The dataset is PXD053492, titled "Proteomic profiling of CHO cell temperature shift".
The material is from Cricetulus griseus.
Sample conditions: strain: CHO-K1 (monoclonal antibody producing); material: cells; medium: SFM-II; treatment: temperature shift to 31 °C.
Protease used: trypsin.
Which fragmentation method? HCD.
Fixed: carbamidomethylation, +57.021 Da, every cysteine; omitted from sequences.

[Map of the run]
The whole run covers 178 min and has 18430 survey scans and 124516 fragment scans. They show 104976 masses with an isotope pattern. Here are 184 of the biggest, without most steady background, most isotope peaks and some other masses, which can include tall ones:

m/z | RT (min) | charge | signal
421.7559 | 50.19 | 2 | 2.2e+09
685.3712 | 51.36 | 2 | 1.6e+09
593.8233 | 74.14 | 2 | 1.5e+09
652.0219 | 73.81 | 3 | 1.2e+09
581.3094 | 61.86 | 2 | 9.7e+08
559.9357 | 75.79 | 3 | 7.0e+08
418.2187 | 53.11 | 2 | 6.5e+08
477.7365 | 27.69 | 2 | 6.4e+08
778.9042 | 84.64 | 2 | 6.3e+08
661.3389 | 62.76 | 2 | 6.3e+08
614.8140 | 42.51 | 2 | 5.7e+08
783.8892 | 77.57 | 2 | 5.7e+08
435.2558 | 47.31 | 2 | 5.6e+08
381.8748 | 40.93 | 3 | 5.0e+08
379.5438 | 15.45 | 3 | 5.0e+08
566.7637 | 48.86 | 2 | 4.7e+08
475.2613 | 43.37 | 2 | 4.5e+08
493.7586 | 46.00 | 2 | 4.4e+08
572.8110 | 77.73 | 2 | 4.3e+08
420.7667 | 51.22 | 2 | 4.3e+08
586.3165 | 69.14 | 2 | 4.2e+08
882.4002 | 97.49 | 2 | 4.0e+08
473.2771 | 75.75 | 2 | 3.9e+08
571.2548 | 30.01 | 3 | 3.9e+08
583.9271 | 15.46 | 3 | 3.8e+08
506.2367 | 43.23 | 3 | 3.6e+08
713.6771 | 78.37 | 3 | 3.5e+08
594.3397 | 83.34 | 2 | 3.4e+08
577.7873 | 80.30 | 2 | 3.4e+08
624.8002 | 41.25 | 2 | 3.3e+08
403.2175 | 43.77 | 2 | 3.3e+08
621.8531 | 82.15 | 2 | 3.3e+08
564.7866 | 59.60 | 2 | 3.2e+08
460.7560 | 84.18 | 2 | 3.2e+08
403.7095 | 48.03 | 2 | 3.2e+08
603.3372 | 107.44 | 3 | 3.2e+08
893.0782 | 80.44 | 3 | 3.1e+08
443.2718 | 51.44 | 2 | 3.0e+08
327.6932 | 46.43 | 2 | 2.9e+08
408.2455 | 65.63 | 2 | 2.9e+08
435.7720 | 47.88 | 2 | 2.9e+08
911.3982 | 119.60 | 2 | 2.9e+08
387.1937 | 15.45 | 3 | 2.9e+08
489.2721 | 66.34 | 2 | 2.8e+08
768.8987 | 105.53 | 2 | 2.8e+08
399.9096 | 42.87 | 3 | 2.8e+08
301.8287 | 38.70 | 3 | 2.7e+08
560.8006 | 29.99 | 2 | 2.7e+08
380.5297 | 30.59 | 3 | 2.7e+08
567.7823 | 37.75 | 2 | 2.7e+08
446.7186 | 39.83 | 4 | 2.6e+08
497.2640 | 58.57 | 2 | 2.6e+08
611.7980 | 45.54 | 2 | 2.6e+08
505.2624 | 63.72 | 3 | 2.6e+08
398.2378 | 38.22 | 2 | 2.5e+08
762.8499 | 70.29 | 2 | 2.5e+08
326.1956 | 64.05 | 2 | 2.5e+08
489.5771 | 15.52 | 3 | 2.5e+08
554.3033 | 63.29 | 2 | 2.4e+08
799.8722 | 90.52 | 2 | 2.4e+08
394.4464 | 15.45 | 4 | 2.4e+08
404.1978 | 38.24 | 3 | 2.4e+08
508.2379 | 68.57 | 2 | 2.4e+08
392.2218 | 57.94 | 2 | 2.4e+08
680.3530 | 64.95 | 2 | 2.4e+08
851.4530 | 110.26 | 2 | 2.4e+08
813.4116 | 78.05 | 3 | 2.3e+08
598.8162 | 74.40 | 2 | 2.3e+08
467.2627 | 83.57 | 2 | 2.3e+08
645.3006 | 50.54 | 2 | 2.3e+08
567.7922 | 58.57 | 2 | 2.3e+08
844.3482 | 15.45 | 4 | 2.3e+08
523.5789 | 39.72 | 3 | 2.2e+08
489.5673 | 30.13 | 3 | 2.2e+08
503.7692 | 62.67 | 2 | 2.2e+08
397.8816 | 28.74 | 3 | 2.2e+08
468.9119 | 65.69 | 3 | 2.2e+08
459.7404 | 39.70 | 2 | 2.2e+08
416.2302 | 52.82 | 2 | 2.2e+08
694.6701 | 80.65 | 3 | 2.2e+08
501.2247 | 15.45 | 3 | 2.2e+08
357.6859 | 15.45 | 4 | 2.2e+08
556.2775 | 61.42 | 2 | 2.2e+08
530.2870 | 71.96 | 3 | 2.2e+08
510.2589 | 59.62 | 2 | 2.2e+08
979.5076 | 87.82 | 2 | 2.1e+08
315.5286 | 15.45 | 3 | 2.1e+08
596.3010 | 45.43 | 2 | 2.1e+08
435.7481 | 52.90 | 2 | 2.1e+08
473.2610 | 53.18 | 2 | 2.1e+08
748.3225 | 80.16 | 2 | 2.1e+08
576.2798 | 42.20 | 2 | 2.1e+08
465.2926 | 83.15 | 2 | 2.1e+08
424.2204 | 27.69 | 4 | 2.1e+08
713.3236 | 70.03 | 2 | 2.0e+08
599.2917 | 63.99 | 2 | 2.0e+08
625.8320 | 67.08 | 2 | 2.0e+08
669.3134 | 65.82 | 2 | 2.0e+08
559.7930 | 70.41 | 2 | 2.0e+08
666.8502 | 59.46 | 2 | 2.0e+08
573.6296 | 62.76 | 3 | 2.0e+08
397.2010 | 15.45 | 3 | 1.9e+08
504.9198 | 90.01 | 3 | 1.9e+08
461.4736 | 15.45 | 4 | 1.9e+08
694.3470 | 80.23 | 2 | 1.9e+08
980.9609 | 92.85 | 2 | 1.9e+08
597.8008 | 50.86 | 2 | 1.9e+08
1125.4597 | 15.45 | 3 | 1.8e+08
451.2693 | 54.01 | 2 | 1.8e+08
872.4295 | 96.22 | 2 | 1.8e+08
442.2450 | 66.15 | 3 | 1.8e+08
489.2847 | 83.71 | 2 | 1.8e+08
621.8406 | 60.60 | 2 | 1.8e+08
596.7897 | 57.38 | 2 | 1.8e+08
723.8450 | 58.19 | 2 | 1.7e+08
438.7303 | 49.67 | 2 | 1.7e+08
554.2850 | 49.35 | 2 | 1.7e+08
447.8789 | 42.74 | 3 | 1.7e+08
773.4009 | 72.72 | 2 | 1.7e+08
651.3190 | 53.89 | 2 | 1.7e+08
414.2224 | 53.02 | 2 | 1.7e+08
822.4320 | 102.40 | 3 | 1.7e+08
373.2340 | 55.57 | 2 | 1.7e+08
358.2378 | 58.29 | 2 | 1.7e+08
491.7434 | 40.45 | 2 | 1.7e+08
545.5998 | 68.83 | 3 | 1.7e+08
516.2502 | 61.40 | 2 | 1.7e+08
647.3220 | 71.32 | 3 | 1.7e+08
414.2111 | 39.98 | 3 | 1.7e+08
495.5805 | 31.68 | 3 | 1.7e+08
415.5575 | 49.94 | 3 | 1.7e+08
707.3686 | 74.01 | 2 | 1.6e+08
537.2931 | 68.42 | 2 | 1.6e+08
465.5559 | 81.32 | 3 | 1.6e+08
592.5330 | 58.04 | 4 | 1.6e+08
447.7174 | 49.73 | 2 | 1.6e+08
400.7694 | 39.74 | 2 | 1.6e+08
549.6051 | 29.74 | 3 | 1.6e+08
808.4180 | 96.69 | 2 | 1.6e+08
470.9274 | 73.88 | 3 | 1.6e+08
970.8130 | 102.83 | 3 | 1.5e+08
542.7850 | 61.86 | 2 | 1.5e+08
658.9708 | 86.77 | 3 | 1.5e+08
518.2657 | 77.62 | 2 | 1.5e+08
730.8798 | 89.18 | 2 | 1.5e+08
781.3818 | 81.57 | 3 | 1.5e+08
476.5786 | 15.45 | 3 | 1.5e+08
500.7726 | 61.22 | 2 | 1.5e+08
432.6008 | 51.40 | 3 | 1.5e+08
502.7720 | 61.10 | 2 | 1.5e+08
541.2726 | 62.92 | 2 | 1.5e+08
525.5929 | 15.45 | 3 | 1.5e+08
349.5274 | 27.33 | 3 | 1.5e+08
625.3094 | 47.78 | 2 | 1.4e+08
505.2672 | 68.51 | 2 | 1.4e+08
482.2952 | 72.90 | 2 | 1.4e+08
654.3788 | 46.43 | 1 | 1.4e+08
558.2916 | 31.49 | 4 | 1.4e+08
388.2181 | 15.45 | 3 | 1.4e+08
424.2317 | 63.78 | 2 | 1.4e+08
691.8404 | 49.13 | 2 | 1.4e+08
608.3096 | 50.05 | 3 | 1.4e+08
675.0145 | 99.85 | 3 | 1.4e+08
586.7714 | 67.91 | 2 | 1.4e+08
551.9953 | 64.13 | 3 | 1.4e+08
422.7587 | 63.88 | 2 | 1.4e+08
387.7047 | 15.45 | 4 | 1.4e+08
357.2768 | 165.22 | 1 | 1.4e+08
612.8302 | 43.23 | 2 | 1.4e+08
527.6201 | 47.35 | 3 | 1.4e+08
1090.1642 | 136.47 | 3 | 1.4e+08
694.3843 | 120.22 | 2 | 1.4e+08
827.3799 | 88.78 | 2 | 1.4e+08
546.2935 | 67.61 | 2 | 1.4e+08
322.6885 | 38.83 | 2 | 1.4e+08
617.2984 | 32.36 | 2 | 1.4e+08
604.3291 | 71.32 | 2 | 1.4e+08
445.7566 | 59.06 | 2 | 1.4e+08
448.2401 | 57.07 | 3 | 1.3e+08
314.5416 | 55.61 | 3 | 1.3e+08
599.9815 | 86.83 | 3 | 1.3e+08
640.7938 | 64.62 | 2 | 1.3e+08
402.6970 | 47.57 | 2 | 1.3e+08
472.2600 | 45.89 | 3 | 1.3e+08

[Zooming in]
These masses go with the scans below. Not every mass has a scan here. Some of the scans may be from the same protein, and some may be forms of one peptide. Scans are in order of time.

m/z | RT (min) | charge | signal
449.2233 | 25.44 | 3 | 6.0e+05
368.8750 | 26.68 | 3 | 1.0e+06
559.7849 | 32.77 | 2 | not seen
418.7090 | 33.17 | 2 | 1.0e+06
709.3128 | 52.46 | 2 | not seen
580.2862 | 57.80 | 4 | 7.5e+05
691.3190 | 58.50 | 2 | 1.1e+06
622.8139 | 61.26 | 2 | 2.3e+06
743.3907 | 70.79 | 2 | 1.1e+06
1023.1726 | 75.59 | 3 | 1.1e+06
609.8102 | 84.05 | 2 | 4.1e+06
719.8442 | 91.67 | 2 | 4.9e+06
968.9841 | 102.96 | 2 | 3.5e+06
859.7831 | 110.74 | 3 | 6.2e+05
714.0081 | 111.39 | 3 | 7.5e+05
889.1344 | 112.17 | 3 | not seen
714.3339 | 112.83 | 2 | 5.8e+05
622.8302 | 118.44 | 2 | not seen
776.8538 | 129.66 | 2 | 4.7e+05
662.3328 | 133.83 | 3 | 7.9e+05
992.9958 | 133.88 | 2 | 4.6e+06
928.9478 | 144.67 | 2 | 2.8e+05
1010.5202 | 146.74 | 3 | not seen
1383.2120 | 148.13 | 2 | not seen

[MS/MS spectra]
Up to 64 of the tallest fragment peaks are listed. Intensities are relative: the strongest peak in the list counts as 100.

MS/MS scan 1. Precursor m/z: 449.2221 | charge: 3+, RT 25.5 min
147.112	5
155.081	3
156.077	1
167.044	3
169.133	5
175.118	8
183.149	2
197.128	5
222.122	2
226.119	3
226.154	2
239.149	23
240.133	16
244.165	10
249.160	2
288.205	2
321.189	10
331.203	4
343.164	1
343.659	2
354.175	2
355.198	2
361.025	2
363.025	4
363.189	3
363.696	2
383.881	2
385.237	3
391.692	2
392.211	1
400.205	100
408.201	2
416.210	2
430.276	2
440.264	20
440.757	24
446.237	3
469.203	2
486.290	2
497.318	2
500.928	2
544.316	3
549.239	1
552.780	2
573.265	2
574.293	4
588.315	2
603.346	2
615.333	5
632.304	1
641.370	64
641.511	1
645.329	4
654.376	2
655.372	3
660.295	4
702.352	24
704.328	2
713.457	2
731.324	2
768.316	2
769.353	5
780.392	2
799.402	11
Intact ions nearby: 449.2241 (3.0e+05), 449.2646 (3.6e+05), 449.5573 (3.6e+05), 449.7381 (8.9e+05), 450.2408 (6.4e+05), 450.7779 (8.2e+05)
Assigned peaks:
y(1): 147.112
y(2): 244.165
y(4): 486.290
y(5): 615.333
y(10)(3+): 354.175
b(5): 573.265
b(6): 660.295
b(7): 731.324
y(2)-H2O: 226.154
y(3)-H2O: 355.198
Proposed sequence: ERETGSAELEPK, probability 90%
Probable co-eluting peptide: VPGAQDGVR (2+, m/z 449.74): y(1) 175.118, b(2) 197.128, y(4) 446.237, y(5) 574.293, y(6) 645.329, y(7) 702.352, y(8) 799.402

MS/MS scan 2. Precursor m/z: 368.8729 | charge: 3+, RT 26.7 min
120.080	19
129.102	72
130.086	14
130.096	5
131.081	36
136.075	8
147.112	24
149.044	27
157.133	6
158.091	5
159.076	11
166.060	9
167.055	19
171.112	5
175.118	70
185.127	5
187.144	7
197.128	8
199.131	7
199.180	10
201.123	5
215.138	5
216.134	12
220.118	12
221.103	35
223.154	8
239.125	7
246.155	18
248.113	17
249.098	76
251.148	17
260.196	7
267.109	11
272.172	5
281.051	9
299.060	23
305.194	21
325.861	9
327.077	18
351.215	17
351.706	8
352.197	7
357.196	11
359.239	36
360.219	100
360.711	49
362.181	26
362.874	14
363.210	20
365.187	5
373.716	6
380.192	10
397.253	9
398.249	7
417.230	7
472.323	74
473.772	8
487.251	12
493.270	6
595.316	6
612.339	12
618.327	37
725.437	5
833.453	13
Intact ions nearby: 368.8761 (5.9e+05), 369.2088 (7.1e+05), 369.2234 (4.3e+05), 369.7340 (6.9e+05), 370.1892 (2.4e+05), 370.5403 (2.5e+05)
Assigned peaks:
y(1): 147.112
y(2): 260.196
y(5): 618.327
y(6)(2+): 373.716
y(7): 833.453
y(7)(2+): 417.230
y(8)(2+): 473.772
b(2): 159.076
y(1)-H2O: 129.102
y(1)-NH3: 130.086
a(2): 131.081
p-H2O(3+): 362.874
Proposed sequence: SAISKPTCIK, probability 99%

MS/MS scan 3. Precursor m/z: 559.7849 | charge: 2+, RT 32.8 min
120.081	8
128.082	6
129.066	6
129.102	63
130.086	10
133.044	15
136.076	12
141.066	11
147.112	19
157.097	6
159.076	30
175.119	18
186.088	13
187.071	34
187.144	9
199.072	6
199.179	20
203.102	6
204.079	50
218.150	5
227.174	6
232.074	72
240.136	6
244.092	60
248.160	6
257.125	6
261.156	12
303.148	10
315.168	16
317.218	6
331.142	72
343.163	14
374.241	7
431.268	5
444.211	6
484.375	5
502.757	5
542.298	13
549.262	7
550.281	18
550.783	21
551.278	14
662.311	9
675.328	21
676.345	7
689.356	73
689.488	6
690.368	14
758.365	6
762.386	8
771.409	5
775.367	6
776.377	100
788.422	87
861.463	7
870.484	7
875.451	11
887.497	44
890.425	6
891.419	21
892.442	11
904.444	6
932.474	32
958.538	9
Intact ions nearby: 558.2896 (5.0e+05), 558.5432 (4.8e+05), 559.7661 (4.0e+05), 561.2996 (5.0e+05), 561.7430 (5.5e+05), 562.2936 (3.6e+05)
Assigned peaks:
y(1): 147.112
y(3): 374.241
y(7): 689.356
y(8): 788.422
y(9): 887.497
y(10): 958.538
b(2): 232.074
b(3): 331.142
y(1)-H2O: 129.102
y(1)-NH3: 130.086
y(8)-NH3: 771.409
a(1): 133.044
a(2): 204.079
a(3): 303.148
p-H2O(2+): 550.783
p-NH3(2+): 551.278
internal VG: 157.097
Proposed sequence: CAVVGNSGNLK, probability 99%

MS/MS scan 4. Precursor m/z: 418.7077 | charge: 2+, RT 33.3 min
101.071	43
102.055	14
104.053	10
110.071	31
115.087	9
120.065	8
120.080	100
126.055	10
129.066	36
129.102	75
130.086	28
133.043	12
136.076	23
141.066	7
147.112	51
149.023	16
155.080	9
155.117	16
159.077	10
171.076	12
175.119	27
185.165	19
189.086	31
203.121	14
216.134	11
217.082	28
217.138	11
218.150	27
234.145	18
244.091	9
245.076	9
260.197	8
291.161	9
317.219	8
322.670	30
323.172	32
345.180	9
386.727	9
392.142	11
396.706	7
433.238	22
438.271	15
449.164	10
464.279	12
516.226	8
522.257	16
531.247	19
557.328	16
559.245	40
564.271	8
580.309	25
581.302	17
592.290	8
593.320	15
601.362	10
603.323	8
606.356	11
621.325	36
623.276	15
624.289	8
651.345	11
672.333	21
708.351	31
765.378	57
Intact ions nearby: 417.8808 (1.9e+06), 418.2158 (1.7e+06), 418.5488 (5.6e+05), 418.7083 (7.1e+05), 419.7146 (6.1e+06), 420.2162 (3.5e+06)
Assigned peaks:
y(1): 147.112
y(2): 218.150
y(3): 317.219
y(4): 464.279
y(5): 593.320
y(6): 708.351
y(7): 765.378
b(2): 129.066
b(3): 244.091
y(1)-H2O: 129.102
y(1)-NH3: 130.086
a(2): 101.071
internal DEF: 392.142
internal GDEF: 449.164
immonium E: 102.055
immonium F: 120.080
Proposed sequence: AGDEFVAK, probability 99%
Probable co-eluting peptide: ASRDEIFAQSK (3+, m/z 417.88): b(2) 159.077, y(2) 234.145, y(4) 433.238, b(5) 559.245, y(5) 580.309, b(6) 672.333

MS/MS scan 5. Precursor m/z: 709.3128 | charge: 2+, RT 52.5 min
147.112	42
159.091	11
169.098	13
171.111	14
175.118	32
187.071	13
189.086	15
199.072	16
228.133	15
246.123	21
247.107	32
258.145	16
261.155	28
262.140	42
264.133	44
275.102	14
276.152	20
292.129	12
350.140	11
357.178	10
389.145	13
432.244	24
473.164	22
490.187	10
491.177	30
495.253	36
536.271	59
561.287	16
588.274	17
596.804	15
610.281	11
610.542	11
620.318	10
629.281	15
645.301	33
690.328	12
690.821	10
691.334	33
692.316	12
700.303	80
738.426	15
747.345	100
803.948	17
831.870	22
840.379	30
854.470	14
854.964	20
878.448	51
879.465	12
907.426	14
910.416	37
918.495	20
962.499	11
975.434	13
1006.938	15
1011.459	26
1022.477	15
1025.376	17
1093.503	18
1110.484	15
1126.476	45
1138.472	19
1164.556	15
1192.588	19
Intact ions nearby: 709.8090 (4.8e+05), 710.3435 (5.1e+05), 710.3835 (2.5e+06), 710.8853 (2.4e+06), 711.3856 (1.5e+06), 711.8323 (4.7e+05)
Assigned peaks:
y(2): 262.140
y(4): 432.244
y(5): 561.287
y(6): 690.328
y(7): 747.345
y(8): 910.416
y(9): 1011.459
y(10): 1126.476
b(2): 292.129
b(2)-NH3: 275.102
b(3)-H2O: 389.145
b(4)-H2O: 490.187
b(4)-NH3: 491.177
b(9)-H2O: 1025.376
b(10)-H2O: 1138.472
a(2): 264.133
p-H2O(2+): 700.303
Proposed sequence: QYDTYGEEGLKD, probability 90%

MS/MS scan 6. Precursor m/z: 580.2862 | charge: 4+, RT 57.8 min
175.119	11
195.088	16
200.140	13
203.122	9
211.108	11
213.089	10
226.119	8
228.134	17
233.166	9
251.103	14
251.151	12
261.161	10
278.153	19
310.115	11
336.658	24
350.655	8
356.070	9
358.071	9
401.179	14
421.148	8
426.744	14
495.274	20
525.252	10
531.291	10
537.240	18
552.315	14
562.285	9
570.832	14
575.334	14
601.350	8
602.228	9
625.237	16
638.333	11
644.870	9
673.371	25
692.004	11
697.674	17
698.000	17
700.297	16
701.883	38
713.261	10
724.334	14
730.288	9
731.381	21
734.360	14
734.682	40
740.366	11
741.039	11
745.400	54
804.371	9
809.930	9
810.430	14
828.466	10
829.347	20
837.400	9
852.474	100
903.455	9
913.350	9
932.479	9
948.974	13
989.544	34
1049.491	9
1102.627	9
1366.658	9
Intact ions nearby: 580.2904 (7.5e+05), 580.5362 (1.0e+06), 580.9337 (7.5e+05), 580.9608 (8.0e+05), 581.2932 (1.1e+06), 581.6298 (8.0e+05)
Assigned peaks:
y(2): 278.153
y(7): 852.474
y(7)(2+): 426.744
y(8): 989.544
y(8)(2+): 495.274
y(9): 1102.627
y(10)(2+): 601.350
y(11)(2+): 644.870
y(12)(2+): 673.371
y(13)(2+): 701.883
y(14)(2+): 745.400
y(15)(2+): 809.930
y(17)(2+): 948.974
y(19)(3+): 697.674
y(20)(3+): 740.366
b(2): 228.134
b(5): 537.240
b(6): 700.297
b(6)(2+): 350.655
b(7): 829.347
b(2)-NH3: 211.108
a(2): 200.140
internal GH: 195.088
internal IH: 251.151
internal GHD: 310.115
internal PLNLH: 575.334
y(15)(2+)+i: 810.430
Proposed sequence: VQGHDYESGGSVIHPLNLHMK, probability 99%

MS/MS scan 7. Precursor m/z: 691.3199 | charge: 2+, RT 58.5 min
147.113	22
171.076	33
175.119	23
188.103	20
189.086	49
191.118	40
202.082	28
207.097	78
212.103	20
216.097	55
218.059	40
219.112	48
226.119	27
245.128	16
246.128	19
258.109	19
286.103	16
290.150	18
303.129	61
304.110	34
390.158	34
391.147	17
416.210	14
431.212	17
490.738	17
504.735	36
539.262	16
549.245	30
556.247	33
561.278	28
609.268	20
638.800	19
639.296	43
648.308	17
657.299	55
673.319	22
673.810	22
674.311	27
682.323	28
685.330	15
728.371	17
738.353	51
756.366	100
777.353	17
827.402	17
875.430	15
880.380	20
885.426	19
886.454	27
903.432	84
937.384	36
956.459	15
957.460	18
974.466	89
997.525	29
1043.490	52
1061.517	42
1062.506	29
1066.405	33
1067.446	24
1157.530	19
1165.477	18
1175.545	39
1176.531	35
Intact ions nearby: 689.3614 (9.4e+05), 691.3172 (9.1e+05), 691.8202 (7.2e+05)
Assigned peaks:
y(2): 207.097
b(2): 219.112
b(3): 290.150
b(5): 556.247
b(6): 657.299
b(7): 756.366
b(8): 903.432
b(9): 974.466
b(10): 1061.517
b(11): 1175.545
b(12)(2+): 638.800
y(2)-H2O: 189.086
y(3)-H2O: 303.129
y(3)-NH3: 304.110
y(4)-H2O: 390.158
y(4)-NH3: 391.147
y(12)-NH3(2+): 609.268
b(6)-H2O: 639.296
b(7)-H2O: 738.353
b(8)-H2O: 885.426
b(9)-H2O: 956.459
b(10)-H2O: 1043.490
b(11)-H2O: 1157.530
a(2): 191.118
a(7): 728.371
p-H2O(2+): 682.323
internal NT-CO: 188.103
internal SN: 202.082
internal NT: 216.097
b(9)-H2O+i: 957.460
Proposed sequence: FAAEHTVFASNTS, probability 99%

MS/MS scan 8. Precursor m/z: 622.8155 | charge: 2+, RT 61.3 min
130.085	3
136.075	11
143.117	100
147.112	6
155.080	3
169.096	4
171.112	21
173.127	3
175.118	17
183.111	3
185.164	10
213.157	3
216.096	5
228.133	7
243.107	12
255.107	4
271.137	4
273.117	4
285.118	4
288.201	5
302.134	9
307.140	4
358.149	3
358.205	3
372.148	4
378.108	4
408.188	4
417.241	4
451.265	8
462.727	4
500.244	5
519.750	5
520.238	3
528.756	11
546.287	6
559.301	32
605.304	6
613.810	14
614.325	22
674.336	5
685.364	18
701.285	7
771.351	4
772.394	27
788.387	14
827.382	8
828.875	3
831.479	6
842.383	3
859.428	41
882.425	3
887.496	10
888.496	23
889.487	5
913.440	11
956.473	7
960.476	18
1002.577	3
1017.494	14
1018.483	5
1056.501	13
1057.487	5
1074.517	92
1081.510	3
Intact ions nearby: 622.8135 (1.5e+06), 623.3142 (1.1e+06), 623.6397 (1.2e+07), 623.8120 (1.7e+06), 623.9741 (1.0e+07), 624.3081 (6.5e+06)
Assigned peaks:
y(1): 175.118
y(2): 288.201
y(3): 451.265
y(4): 614.325
y(5): 685.364
y(6): 772.394
y(7): 859.428
y(8): 960.476
y(9): 1017.494
y(10): 1074.517
b(2): 171.112
b(3): 228.133
y(9)-H2O(2+): 500.244
y(10)-H2O: 1056.501
y(10)-NH3: 1057.487
y(10)-H2O(2+): 528.756
a(2): 143.117
p-H2O(2+): 613.810
internal GGT: 216.096
immonium Y: 136.075
Proposed sequence: GIGGTSSAYYLR, probability 99%

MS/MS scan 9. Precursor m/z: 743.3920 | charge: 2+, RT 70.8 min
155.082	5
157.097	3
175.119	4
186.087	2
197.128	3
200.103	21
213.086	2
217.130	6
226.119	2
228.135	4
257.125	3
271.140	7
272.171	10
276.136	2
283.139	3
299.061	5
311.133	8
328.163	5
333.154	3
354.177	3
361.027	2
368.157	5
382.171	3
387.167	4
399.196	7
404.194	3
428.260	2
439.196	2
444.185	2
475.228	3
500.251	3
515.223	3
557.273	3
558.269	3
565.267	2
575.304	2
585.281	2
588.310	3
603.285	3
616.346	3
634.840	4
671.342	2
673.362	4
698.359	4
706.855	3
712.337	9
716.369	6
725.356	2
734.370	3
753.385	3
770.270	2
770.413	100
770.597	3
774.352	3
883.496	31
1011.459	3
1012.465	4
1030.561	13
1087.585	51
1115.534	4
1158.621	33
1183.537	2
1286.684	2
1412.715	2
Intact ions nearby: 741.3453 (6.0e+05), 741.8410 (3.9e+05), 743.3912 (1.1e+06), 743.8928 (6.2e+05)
Assigned peaks:
y(1): 175.119
y(2): 272.171
y(4): 428.260
y(6): 616.346
y(7): 673.362
y(8): 770.413
y(9): 883.496
y(10): 1030.561
y(11): 1087.585
y(12): 1158.621
y(13): 1286.684
b(3): 200.103
b(4): 328.163
b(5): 399.196
b(7): 603.285
b(8): 716.369
b(13): 1115.534
y(8)-NH3: 753.385
y(13)-H2O(2+): 634.840
b(4)-NH3: 311.133
b(5)-NH3: 382.171
b(6)-NH3: 439.196
b(7)-H2O: 585.281
b(8)-H2O: 698.359
internal PG: 155.082
internal GV: 157.097
internal VP: 197.128
internal QAG: 257.125
internal AAQ: 271.140
internal AGF: 276.136
internal QAGF: 404.194
Proposed sequence: GAAQAGFLPGSTGVPR, probability 99%

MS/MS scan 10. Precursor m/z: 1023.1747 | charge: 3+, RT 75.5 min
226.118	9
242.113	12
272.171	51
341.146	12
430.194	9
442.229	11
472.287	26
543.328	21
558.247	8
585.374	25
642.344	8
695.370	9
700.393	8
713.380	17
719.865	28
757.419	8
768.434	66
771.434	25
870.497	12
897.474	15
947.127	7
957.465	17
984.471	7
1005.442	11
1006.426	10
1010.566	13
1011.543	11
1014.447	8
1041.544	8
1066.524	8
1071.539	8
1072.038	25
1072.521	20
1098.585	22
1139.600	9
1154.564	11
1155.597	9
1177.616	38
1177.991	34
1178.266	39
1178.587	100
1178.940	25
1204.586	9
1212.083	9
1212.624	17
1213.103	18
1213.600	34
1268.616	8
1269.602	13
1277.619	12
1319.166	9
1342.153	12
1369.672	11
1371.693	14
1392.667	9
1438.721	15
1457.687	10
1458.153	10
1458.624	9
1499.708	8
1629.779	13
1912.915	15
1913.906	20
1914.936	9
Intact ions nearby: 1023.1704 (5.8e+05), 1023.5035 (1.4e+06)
Assigned peaks:
y(4): 472.287
y(5): 585.374
y(6): 700.393
y(7): 771.434
y(8): 870.497
y(11): 1098.585
y(12): 1212.624
y(14): 1438.721
y(14)(2+): 719.865
y(19): 1912.915
y(23)(2+): 1154.564
b(12): 1155.597
b(17): 1629.779
b(3)-H2O: 242.113
b(15)-NH3: 1369.672
b(21)-NH3(2+): 1005.442
internal ENP: 341.146
internal TDVN: 430.194
y(19)+i: 1913.906
Proposed sequence: STAATDVNGLKPSGSENPENGGNVADLPLSR, probability 90%

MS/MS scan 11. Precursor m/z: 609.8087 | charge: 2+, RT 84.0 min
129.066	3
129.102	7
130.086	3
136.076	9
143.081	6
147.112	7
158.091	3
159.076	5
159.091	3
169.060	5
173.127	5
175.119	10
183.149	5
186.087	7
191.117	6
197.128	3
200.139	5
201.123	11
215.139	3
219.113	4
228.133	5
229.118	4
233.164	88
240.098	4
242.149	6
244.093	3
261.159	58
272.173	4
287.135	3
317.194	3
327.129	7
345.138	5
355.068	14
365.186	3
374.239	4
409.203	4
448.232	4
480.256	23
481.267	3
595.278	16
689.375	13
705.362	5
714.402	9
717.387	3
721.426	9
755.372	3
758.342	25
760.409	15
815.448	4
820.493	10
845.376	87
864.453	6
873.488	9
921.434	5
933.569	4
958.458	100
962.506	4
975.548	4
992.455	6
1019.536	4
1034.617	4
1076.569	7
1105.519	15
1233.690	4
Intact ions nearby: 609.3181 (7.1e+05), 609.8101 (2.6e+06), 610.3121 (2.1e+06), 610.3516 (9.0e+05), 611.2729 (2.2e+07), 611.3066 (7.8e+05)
Assigned peaks:
y(1): 175.119
y(3): 317.194
y(4): 480.256
y(5): 595.278
y(6): 758.342
y(7): 845.376
y(8): 958.458
y(9): 1105.519
b(2): 261.159
b(3): 374.239
y(1)-NH3: 158.091
a(2): 233.164
internal AA: 143.081
internal LS-CO: 173.127
internal LS: 201.123
immonium Y: 136.076
Proposed sequence: LFLSYDYAAR, probability 99%
Probable co-eluting peptide: GQTLVVQFTVK (2+, m/z 610.35): y(1) 147.112, b(2) 186.087, b(3) 287.135, y(6) 721.426, y(7) 820.493, y(8) 933.569, y(9) 1034.617

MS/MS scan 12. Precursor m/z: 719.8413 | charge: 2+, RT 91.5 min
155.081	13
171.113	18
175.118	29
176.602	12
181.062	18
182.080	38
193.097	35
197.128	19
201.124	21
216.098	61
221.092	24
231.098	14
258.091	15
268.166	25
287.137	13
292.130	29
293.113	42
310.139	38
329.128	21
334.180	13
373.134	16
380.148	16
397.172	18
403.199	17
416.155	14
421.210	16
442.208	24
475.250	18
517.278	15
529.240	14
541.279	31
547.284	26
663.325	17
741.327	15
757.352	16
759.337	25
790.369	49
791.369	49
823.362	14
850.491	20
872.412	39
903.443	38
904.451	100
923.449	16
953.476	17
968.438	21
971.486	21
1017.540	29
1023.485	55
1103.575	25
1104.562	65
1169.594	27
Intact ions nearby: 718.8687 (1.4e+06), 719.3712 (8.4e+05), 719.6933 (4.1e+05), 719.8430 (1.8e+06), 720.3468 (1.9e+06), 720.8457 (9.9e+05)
Assigned peaks: no ion series assigned
Proposed sequence: no reliable match

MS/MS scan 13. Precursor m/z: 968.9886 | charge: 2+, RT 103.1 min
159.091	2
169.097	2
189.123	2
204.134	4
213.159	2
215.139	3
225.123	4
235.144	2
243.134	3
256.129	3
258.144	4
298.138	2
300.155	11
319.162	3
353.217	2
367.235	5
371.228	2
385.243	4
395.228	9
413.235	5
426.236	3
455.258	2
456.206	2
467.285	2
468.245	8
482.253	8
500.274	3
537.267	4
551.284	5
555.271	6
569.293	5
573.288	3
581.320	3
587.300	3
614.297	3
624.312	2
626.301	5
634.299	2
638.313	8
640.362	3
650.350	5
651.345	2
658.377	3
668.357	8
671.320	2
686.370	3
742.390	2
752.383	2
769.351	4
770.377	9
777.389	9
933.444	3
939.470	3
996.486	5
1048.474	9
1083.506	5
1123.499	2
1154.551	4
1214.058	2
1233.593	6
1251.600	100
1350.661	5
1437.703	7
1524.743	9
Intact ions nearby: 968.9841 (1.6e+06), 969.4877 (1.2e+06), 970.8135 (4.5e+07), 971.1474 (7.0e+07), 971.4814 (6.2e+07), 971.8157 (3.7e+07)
Assigned peaks:
y(2): 204.134
y(3): 319.162
y(6): 638.313
y(7): 769.351
y(9): 939.470
y(10): 996.486
y(11): 1083.506
y(12): 1154.551
y(13): 1251.600
y(13)(2+): 626.301
y(14): 1350.661
y(15): 1437.703
y(16): 1524.743
b(2): 243.134
b(3): 300.155
b(4): 413.235
b(5): 500.274
b(6): 587.300
b(7): 686.370
y(13)-H2O: 1233.593
b(2)-H2O: 225.123
b(4)-H2O: 395.228
b(5)-H2O: 482.253
b(6)-H2O: 569.293
b(7)-H2O: 668.357
a(2): 215.139
a(4): 385.243
a(7): 658.377
internal PA: 169.097
internal PAS: 256.129
internal GLS: 258.144
internal LGLS: 371.228
Proposed sequence: ELGLSSVPASGGLMGVYDGK, probability 99%

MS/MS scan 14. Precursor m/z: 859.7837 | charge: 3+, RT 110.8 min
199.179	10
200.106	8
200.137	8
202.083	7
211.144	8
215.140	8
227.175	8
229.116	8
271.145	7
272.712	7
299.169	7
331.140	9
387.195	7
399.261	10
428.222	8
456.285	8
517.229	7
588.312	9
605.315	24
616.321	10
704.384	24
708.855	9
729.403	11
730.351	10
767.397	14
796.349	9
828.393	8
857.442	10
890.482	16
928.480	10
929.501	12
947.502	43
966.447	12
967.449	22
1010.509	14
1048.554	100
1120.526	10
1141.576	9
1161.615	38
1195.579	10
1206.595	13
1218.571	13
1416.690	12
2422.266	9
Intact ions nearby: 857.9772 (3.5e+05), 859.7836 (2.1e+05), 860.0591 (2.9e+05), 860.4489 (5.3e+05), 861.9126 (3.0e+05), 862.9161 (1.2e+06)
Assigned peaks:
y(5): 605.315
y(6): 704.384
y(8): 890.482
y(9): 947.502
y(10): 1048.554
y(11): 1161.615
b(6): 616.321
b(7): 729.403
b(8): 857.442
b(9): 928.480
b(14): 1416.690
y(9)-H2O: 929.501
internal LL-CO: 199.179
internal SN: 202.083
internal IT: 215.140
internal LL: 227.175
internal VVSI: 399.261
Proposed sequence: VVCSGLLQASSSNLITGSVVSIEEK, probability 90%

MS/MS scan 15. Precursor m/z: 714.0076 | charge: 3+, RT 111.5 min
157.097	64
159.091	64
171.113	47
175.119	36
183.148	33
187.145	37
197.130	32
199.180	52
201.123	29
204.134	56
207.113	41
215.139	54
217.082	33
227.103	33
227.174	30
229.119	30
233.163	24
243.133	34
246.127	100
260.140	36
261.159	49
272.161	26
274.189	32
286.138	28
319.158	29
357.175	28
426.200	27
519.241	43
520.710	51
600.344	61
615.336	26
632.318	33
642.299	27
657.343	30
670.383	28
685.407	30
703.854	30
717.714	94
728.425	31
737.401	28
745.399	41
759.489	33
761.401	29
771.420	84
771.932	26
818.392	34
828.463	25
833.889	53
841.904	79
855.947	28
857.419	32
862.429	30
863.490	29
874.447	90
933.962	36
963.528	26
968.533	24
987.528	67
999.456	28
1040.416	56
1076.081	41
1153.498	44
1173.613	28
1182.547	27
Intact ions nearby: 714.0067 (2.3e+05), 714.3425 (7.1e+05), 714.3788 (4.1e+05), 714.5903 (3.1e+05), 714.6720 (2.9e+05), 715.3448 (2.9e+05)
Assigned peaks:
y(4): 519.241
y(5): 632.318
y(6): 745.399
y(7): 874.447
y(8): 987.528
y(16)(2+): 933.962
b(9): 1040.416
b(9)(2+): 520.710
b(10): 1153.498
y(7)-NH3: 857.419
a(2): 246.127
internal DQL: 357.175
Proposed sequence: CIDDGHVDQLLEIIQDEK, probability 90%

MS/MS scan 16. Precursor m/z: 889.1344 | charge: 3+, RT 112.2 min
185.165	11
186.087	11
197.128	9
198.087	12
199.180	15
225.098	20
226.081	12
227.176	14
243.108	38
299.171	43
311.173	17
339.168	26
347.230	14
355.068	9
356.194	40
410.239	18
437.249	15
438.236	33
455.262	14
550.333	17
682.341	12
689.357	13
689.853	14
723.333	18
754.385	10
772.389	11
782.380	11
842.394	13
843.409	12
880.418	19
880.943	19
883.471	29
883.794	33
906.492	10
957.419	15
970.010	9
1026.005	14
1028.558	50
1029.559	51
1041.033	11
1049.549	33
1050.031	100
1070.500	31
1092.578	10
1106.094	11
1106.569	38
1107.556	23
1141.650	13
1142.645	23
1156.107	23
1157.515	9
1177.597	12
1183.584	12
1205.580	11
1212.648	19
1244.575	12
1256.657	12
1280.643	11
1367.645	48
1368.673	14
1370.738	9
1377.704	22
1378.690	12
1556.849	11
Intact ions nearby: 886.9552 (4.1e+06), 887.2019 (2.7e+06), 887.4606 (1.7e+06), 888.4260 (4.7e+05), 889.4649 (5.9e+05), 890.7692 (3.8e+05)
Assigned peaks:
y(3): 347.230
y(9): 1028.558
y(10): 1141.650
y(11): 1256.657
y(19)(2+): 1049.549
y(20)(2+): 1106.094
b(2): 243.108
b(3): 356.194
b(4): 455.262
y(19)-NH3(2+): 1041.033
b(2)-H2O: 225.098
b(2)-NH3: 226.081
b(3)-NH3: 339.168
b(4)-H2O: 437.249
b(4)-NH3: 438.236
b(5)-H2O: 550.333
b(10)-H2O: 1092.578
p-NH3(3+): 883.471
internal PLENLD: 682.341
y(9)+i: 1029.559
Proposed sequence: QNIVLPSDDKGELDLPLENLDLSK, probability 90%
Probable co-eluting peptide: QGLLPLTFADPSDYNK (2+, m/z 889.96): b(2) 186.087, b(3) 299.171, y(6) 723.333, y(10) 1157.515, y(12) 1367.645

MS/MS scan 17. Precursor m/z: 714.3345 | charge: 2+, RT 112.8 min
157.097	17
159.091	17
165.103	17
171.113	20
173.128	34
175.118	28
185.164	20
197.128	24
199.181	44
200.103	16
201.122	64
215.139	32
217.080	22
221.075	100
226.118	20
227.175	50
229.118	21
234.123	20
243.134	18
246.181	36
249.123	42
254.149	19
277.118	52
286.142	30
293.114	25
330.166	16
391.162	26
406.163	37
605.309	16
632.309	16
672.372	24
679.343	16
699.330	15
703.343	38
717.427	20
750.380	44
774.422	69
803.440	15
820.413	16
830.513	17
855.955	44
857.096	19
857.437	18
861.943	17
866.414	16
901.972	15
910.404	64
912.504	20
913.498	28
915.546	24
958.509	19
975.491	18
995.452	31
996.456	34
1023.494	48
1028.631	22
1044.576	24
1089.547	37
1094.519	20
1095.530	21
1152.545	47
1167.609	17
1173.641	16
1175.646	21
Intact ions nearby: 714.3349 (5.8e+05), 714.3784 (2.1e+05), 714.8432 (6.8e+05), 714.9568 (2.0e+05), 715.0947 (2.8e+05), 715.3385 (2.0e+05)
Assigned peaks:
y(2): 221.075
y(11): 1152.545
b(3): 391.162
b(6): 632.309
b(7): 703.343
b(8): 866.414
b(9): 995.452
b(10): 1094.519
b(9)+i: 996.456
b(10)+i: 1095.530
Proposed sequence: FQDLGAAYEVLSD, probability 99%

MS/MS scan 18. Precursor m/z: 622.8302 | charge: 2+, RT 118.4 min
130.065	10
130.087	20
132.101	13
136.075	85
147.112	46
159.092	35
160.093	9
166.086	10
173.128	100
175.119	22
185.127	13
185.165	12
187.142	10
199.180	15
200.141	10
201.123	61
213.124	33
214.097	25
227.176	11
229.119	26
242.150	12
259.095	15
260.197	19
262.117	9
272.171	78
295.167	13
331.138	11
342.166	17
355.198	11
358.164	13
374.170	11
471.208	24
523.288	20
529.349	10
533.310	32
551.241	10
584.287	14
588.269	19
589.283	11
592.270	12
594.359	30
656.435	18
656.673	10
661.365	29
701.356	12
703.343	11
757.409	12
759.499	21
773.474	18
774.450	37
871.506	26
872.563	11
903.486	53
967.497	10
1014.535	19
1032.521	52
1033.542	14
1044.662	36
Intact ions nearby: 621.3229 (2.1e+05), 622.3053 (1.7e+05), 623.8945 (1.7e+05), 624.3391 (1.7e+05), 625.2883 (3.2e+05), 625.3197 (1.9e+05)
Assigned peaks:
y(1): 147.112
y(2): 260.197
y(4): 533.310
y(5): 661.365
y(6): 774.450
y(7): 903.486
y(8): 1032.521
b(2): 213.124
b(3): 342.166
b(4): 471.208
b(5): 584.287
y(1)-NH3: 130.087
y(8)-H2O: 1014.535
a(2): 185.127
Proposed sequence: [Acetyl]-AVEELQCIIK, probability 99%

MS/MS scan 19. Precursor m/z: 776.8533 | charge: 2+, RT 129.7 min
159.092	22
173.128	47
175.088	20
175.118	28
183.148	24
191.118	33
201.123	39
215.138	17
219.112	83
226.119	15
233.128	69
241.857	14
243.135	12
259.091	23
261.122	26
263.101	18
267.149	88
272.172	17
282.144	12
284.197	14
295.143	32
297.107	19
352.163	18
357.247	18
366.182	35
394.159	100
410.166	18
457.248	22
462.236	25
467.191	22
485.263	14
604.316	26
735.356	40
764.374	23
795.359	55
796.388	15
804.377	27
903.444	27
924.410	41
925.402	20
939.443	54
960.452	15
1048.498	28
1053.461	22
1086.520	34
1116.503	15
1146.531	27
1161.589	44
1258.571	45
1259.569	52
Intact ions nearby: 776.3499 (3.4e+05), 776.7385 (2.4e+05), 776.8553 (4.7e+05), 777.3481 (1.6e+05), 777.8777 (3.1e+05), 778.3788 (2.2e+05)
Assigned peaks:
y(1): 175.118
y(2): 272.172
y(5): 457.248
y(6): 604.316
y(7): 735.356
y(9): 939.443
y(10): 1086.520
y(12): 1258.571
b(2): 295.143
b(3): 352.163
b(4): 467.191
a(2): 267.149
internal GAP: 226.119
y(12)+i: 1259.569
Proposed sequence: FFGDFGFMFGGAPR, probability 99%

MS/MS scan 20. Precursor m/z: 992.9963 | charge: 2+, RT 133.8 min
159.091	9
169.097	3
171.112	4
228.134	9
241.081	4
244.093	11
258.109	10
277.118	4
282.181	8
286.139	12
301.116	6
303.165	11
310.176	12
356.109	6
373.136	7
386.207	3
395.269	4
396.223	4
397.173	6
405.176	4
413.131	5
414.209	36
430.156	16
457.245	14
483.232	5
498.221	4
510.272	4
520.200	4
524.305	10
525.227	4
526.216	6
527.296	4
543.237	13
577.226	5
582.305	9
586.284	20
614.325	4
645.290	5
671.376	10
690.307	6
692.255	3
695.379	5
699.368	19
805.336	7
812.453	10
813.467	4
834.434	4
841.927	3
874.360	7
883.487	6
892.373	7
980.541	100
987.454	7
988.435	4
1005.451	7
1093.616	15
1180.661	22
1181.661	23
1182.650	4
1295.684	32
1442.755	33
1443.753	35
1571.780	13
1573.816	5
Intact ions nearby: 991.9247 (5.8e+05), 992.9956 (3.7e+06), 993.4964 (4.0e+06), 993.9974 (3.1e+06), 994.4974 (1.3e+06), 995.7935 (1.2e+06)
Assigned peaks:
y(2): 310.176
y(3): 457.245
y(4): 586.284
y(5): 699.368
y(6): 812.453
y(7): 883.487
y(8): 980.541
y(9): 1093.616
y(10): 1180.661
y(11): 1295.684
y(12): 1442.755
y(13): 1571.780
b(2): 171.112
b(3): 286.139
b(5): 543.237
b(6): 690.307
b(7): 805.336
b(8): 892.373
b(9): 1005.451
y(14)-NH3(2+): 841.927
b(4)-NH3: 397.173
b(5)-H2O: 525.227
b(5)-NH3: 526.216
b(8)-H2O: 874.360
b(9)-NH3: 988.435
internal PA: 169.097
internal DQ: 244.093
internal QE: 258.109
internal EF: 277.118
internal LPA: 282.181
internal GDQ: 301.116
internal DQE: 373.136
internal QEF: 405.176
internal GDQE: 430.156
internal DQEF: 520.200
internal PALLE: 524.305
internal PALLEF: 671.376
y(10)+i: 1181.661
y(12)+i: 1443.753
Proposed sequence: IGDQEFDSLPALLEFYK, probability 99%

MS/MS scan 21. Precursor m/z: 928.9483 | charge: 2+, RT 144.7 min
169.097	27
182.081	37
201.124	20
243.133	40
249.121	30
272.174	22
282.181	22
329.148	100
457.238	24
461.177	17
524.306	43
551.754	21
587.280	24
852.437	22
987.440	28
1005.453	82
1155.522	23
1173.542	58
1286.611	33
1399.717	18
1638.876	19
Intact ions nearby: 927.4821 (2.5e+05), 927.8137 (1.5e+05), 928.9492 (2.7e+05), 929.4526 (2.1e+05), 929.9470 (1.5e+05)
Against scan 20, this peptide measures about 128.10 Da lighter. Shared peaks include that scan's b(9). Moved by the same mass: scan 20's y(2) to 182.081 (y(1) here), y(3) to 329.148 (y(2) here), y(8) to 852.437 (y(7) here).
Assigned peaks:
y(1): 182.081
y(2): 329.148
y(7): 852.437
b(9): 1005.453
b(11): 1173.542
b(12): 1286.611
b(13): 1399.717
b(9)-H2O: 987.440
b(11)-H2O: 1155.522
internal PA: 169.097
internal SL: 201.124
internal LE: 243.133
internal LPA: 282.181
internal PALLE: 524.306
Proposed sequence: IGDQEFDSLPALLEFY, probability 90%

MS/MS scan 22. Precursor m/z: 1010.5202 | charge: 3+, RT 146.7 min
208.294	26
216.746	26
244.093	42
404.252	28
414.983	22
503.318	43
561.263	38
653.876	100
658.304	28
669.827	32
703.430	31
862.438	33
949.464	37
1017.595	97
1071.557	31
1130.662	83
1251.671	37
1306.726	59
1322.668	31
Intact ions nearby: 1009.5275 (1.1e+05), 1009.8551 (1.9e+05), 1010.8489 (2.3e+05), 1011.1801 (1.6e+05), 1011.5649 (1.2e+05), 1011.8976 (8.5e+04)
Assigned peaks:
y(4): 404.252
y(5): 503.318
y(7): 703.430
y(10): 1017.595
y(11): 1130.662
b(2): 244.093
b(5): 561.263
b(8): 862.438
b(10)-NH3: 1071.557
Proposed sequence: DQFGLSTILITDDSDMFINSLSIVASVK, probability 90%

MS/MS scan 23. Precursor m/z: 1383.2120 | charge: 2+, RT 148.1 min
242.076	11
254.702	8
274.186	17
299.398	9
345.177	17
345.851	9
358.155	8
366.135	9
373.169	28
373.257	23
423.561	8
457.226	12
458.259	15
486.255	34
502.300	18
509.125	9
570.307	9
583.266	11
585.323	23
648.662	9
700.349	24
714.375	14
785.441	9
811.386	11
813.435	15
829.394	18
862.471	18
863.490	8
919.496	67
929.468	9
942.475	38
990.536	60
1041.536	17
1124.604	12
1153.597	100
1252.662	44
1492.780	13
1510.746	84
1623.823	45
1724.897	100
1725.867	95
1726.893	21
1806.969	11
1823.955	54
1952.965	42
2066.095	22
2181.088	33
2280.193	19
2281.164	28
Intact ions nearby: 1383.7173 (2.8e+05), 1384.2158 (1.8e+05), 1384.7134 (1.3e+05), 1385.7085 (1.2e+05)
Assigned peaks:
y(2): 274.186
y(3): 373.257
y(4): 502.300
y(7): 862.471
y(8): 919.496
y(9): 990.536
y(10): 1153.597
y(11): 1252.662
y(13): 1510.746
y(14): 1623.823
y(15): 1724.897
y(16): 1823.955
y(17): 1952.965
y(18): 2066.095
y(19): 2181.088
y(20): 2280.193
b(4): 373.169
b(5): 486.255
b(6): 585.323
b(7): 700.349
b(8): 813.435
b(9): 942.475
b(10): 1041.536
b(3)-H2O: 242.076
a(4): 345.177
a(5): 458.259
a(8): 785.441
internal VDLE: 457.226
Proposed sequence: GSDIIVDLEVTLEEVYAGNFVEVVR, probability 99%

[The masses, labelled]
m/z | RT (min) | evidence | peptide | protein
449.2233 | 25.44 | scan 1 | ERETGSAELEPK | Otud4
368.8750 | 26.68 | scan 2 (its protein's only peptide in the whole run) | SAISKPTCIK | Rpgr (rests on one peptide)
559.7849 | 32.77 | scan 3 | CAVVGNSGNLK | CMP-N-acetylneuraminate-beta-galactosamide-alpha-2,3-sialyltransferase 1 (A0A9J7GNI7)
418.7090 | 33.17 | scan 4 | AGDEFVAK | Hadh
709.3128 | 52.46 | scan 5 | QYDTYGEEGLKD | DnaJ homolog subfamily B member 11 (G3HYG7)
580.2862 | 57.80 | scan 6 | VQGHDYESGGSVIHPLNLHMK | Pcyox1
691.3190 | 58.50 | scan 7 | FAAEHTVFASNTS | Hadh
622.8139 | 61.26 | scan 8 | GIGGTSSAYYLR | Pcyox1
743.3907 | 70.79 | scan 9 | GAAQAGFLPGSTGVPR | Exoc8
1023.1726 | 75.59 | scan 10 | STAATDVNGLKPSGSENPENGGNVADLPLSR | Otud4
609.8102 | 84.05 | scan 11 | LFLSYDYAAR | Pcyox1
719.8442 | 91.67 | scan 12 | unassigned | -
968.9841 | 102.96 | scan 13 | ELGLSSVPASGGLMGVYDGK | Pcyox1
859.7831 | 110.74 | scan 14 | VVCSGLLQASSSNLITGSVVSIEEK | Pcyox1
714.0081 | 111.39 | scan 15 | CIDDGHVDQLLEIIQDEK | Glmn
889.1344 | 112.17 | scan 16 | QNIVLPSDDKGELDLPLENLDLSK | Otud4
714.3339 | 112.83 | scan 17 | FQDLGAAYEVLSD | DnaJ homolog subfamily B member 11 (G3HYG7)
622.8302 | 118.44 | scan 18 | [Acetyl]-AVEELQCIIK | Glmn
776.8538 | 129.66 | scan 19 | FFGDFGFMFGGAPR | DnaJ homolog subfamily B member 11 (G3HYG7)
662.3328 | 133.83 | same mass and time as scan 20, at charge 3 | IGDQEFDSLPALLEFYK | Crk
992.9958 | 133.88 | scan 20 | IGDQEFDSLPALLEFYK | Crk
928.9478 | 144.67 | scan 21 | IGDQEFDSLPALLEFY | Crk
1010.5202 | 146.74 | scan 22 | DQFGLSTILITDDSDMFINSLSIVASVK | Pcyox1
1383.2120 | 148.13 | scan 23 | GSDIIVDLEVTLEEVYAGNFVEVVR | DnaJ homolog subfamily B member 11 (G3HYG7)

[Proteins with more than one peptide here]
- Scans 1, 10 and 16: 3 peptides of OTU domain-containing protein 4 (Otud4, A0A8C2QDI9). These scans cover residues 213-243, 872-895 and 964-975 of its 1106 residues.
- Scans 4 and 7: 2 peptides of Hydroxyacyl-coenzyme A dehydrogenase, mitochondrial (Hadh, A0A9J7F9H9). These scans cover residues 88-95 and 137-149 of its 314 residues.
- Scans 5, 17, 19 and 23: 4 peptides of DnaJ homolog subfamily B member 11 (I79_016100, G3HYG7). These scans cover residues 68-80, 86-97, 110-123 and 132-156 of its 359 residues.
- Scans 6, 8, 11, 13, 14 and 22: 6 peptides of Prenylcysteine oxidase 1 (Pcyox1, G3HXK8). These scans cover residues 43-54, 80-100, 105-124, 256-280, 363-390 and 421-430 of its 505 residues.
- Scans 15 and 18: 2 peptides of Glomulin isoform X1 (Glmn, A0A9J7GB95). These scans cover residues 29-38 and 63-80 of its 623 residues.
- Scans 20 and 21: 2 peptides of Adapter molecule crk (Crk, A0A9J7GGT1). These scans cover residues 89-105 of its 304 residues.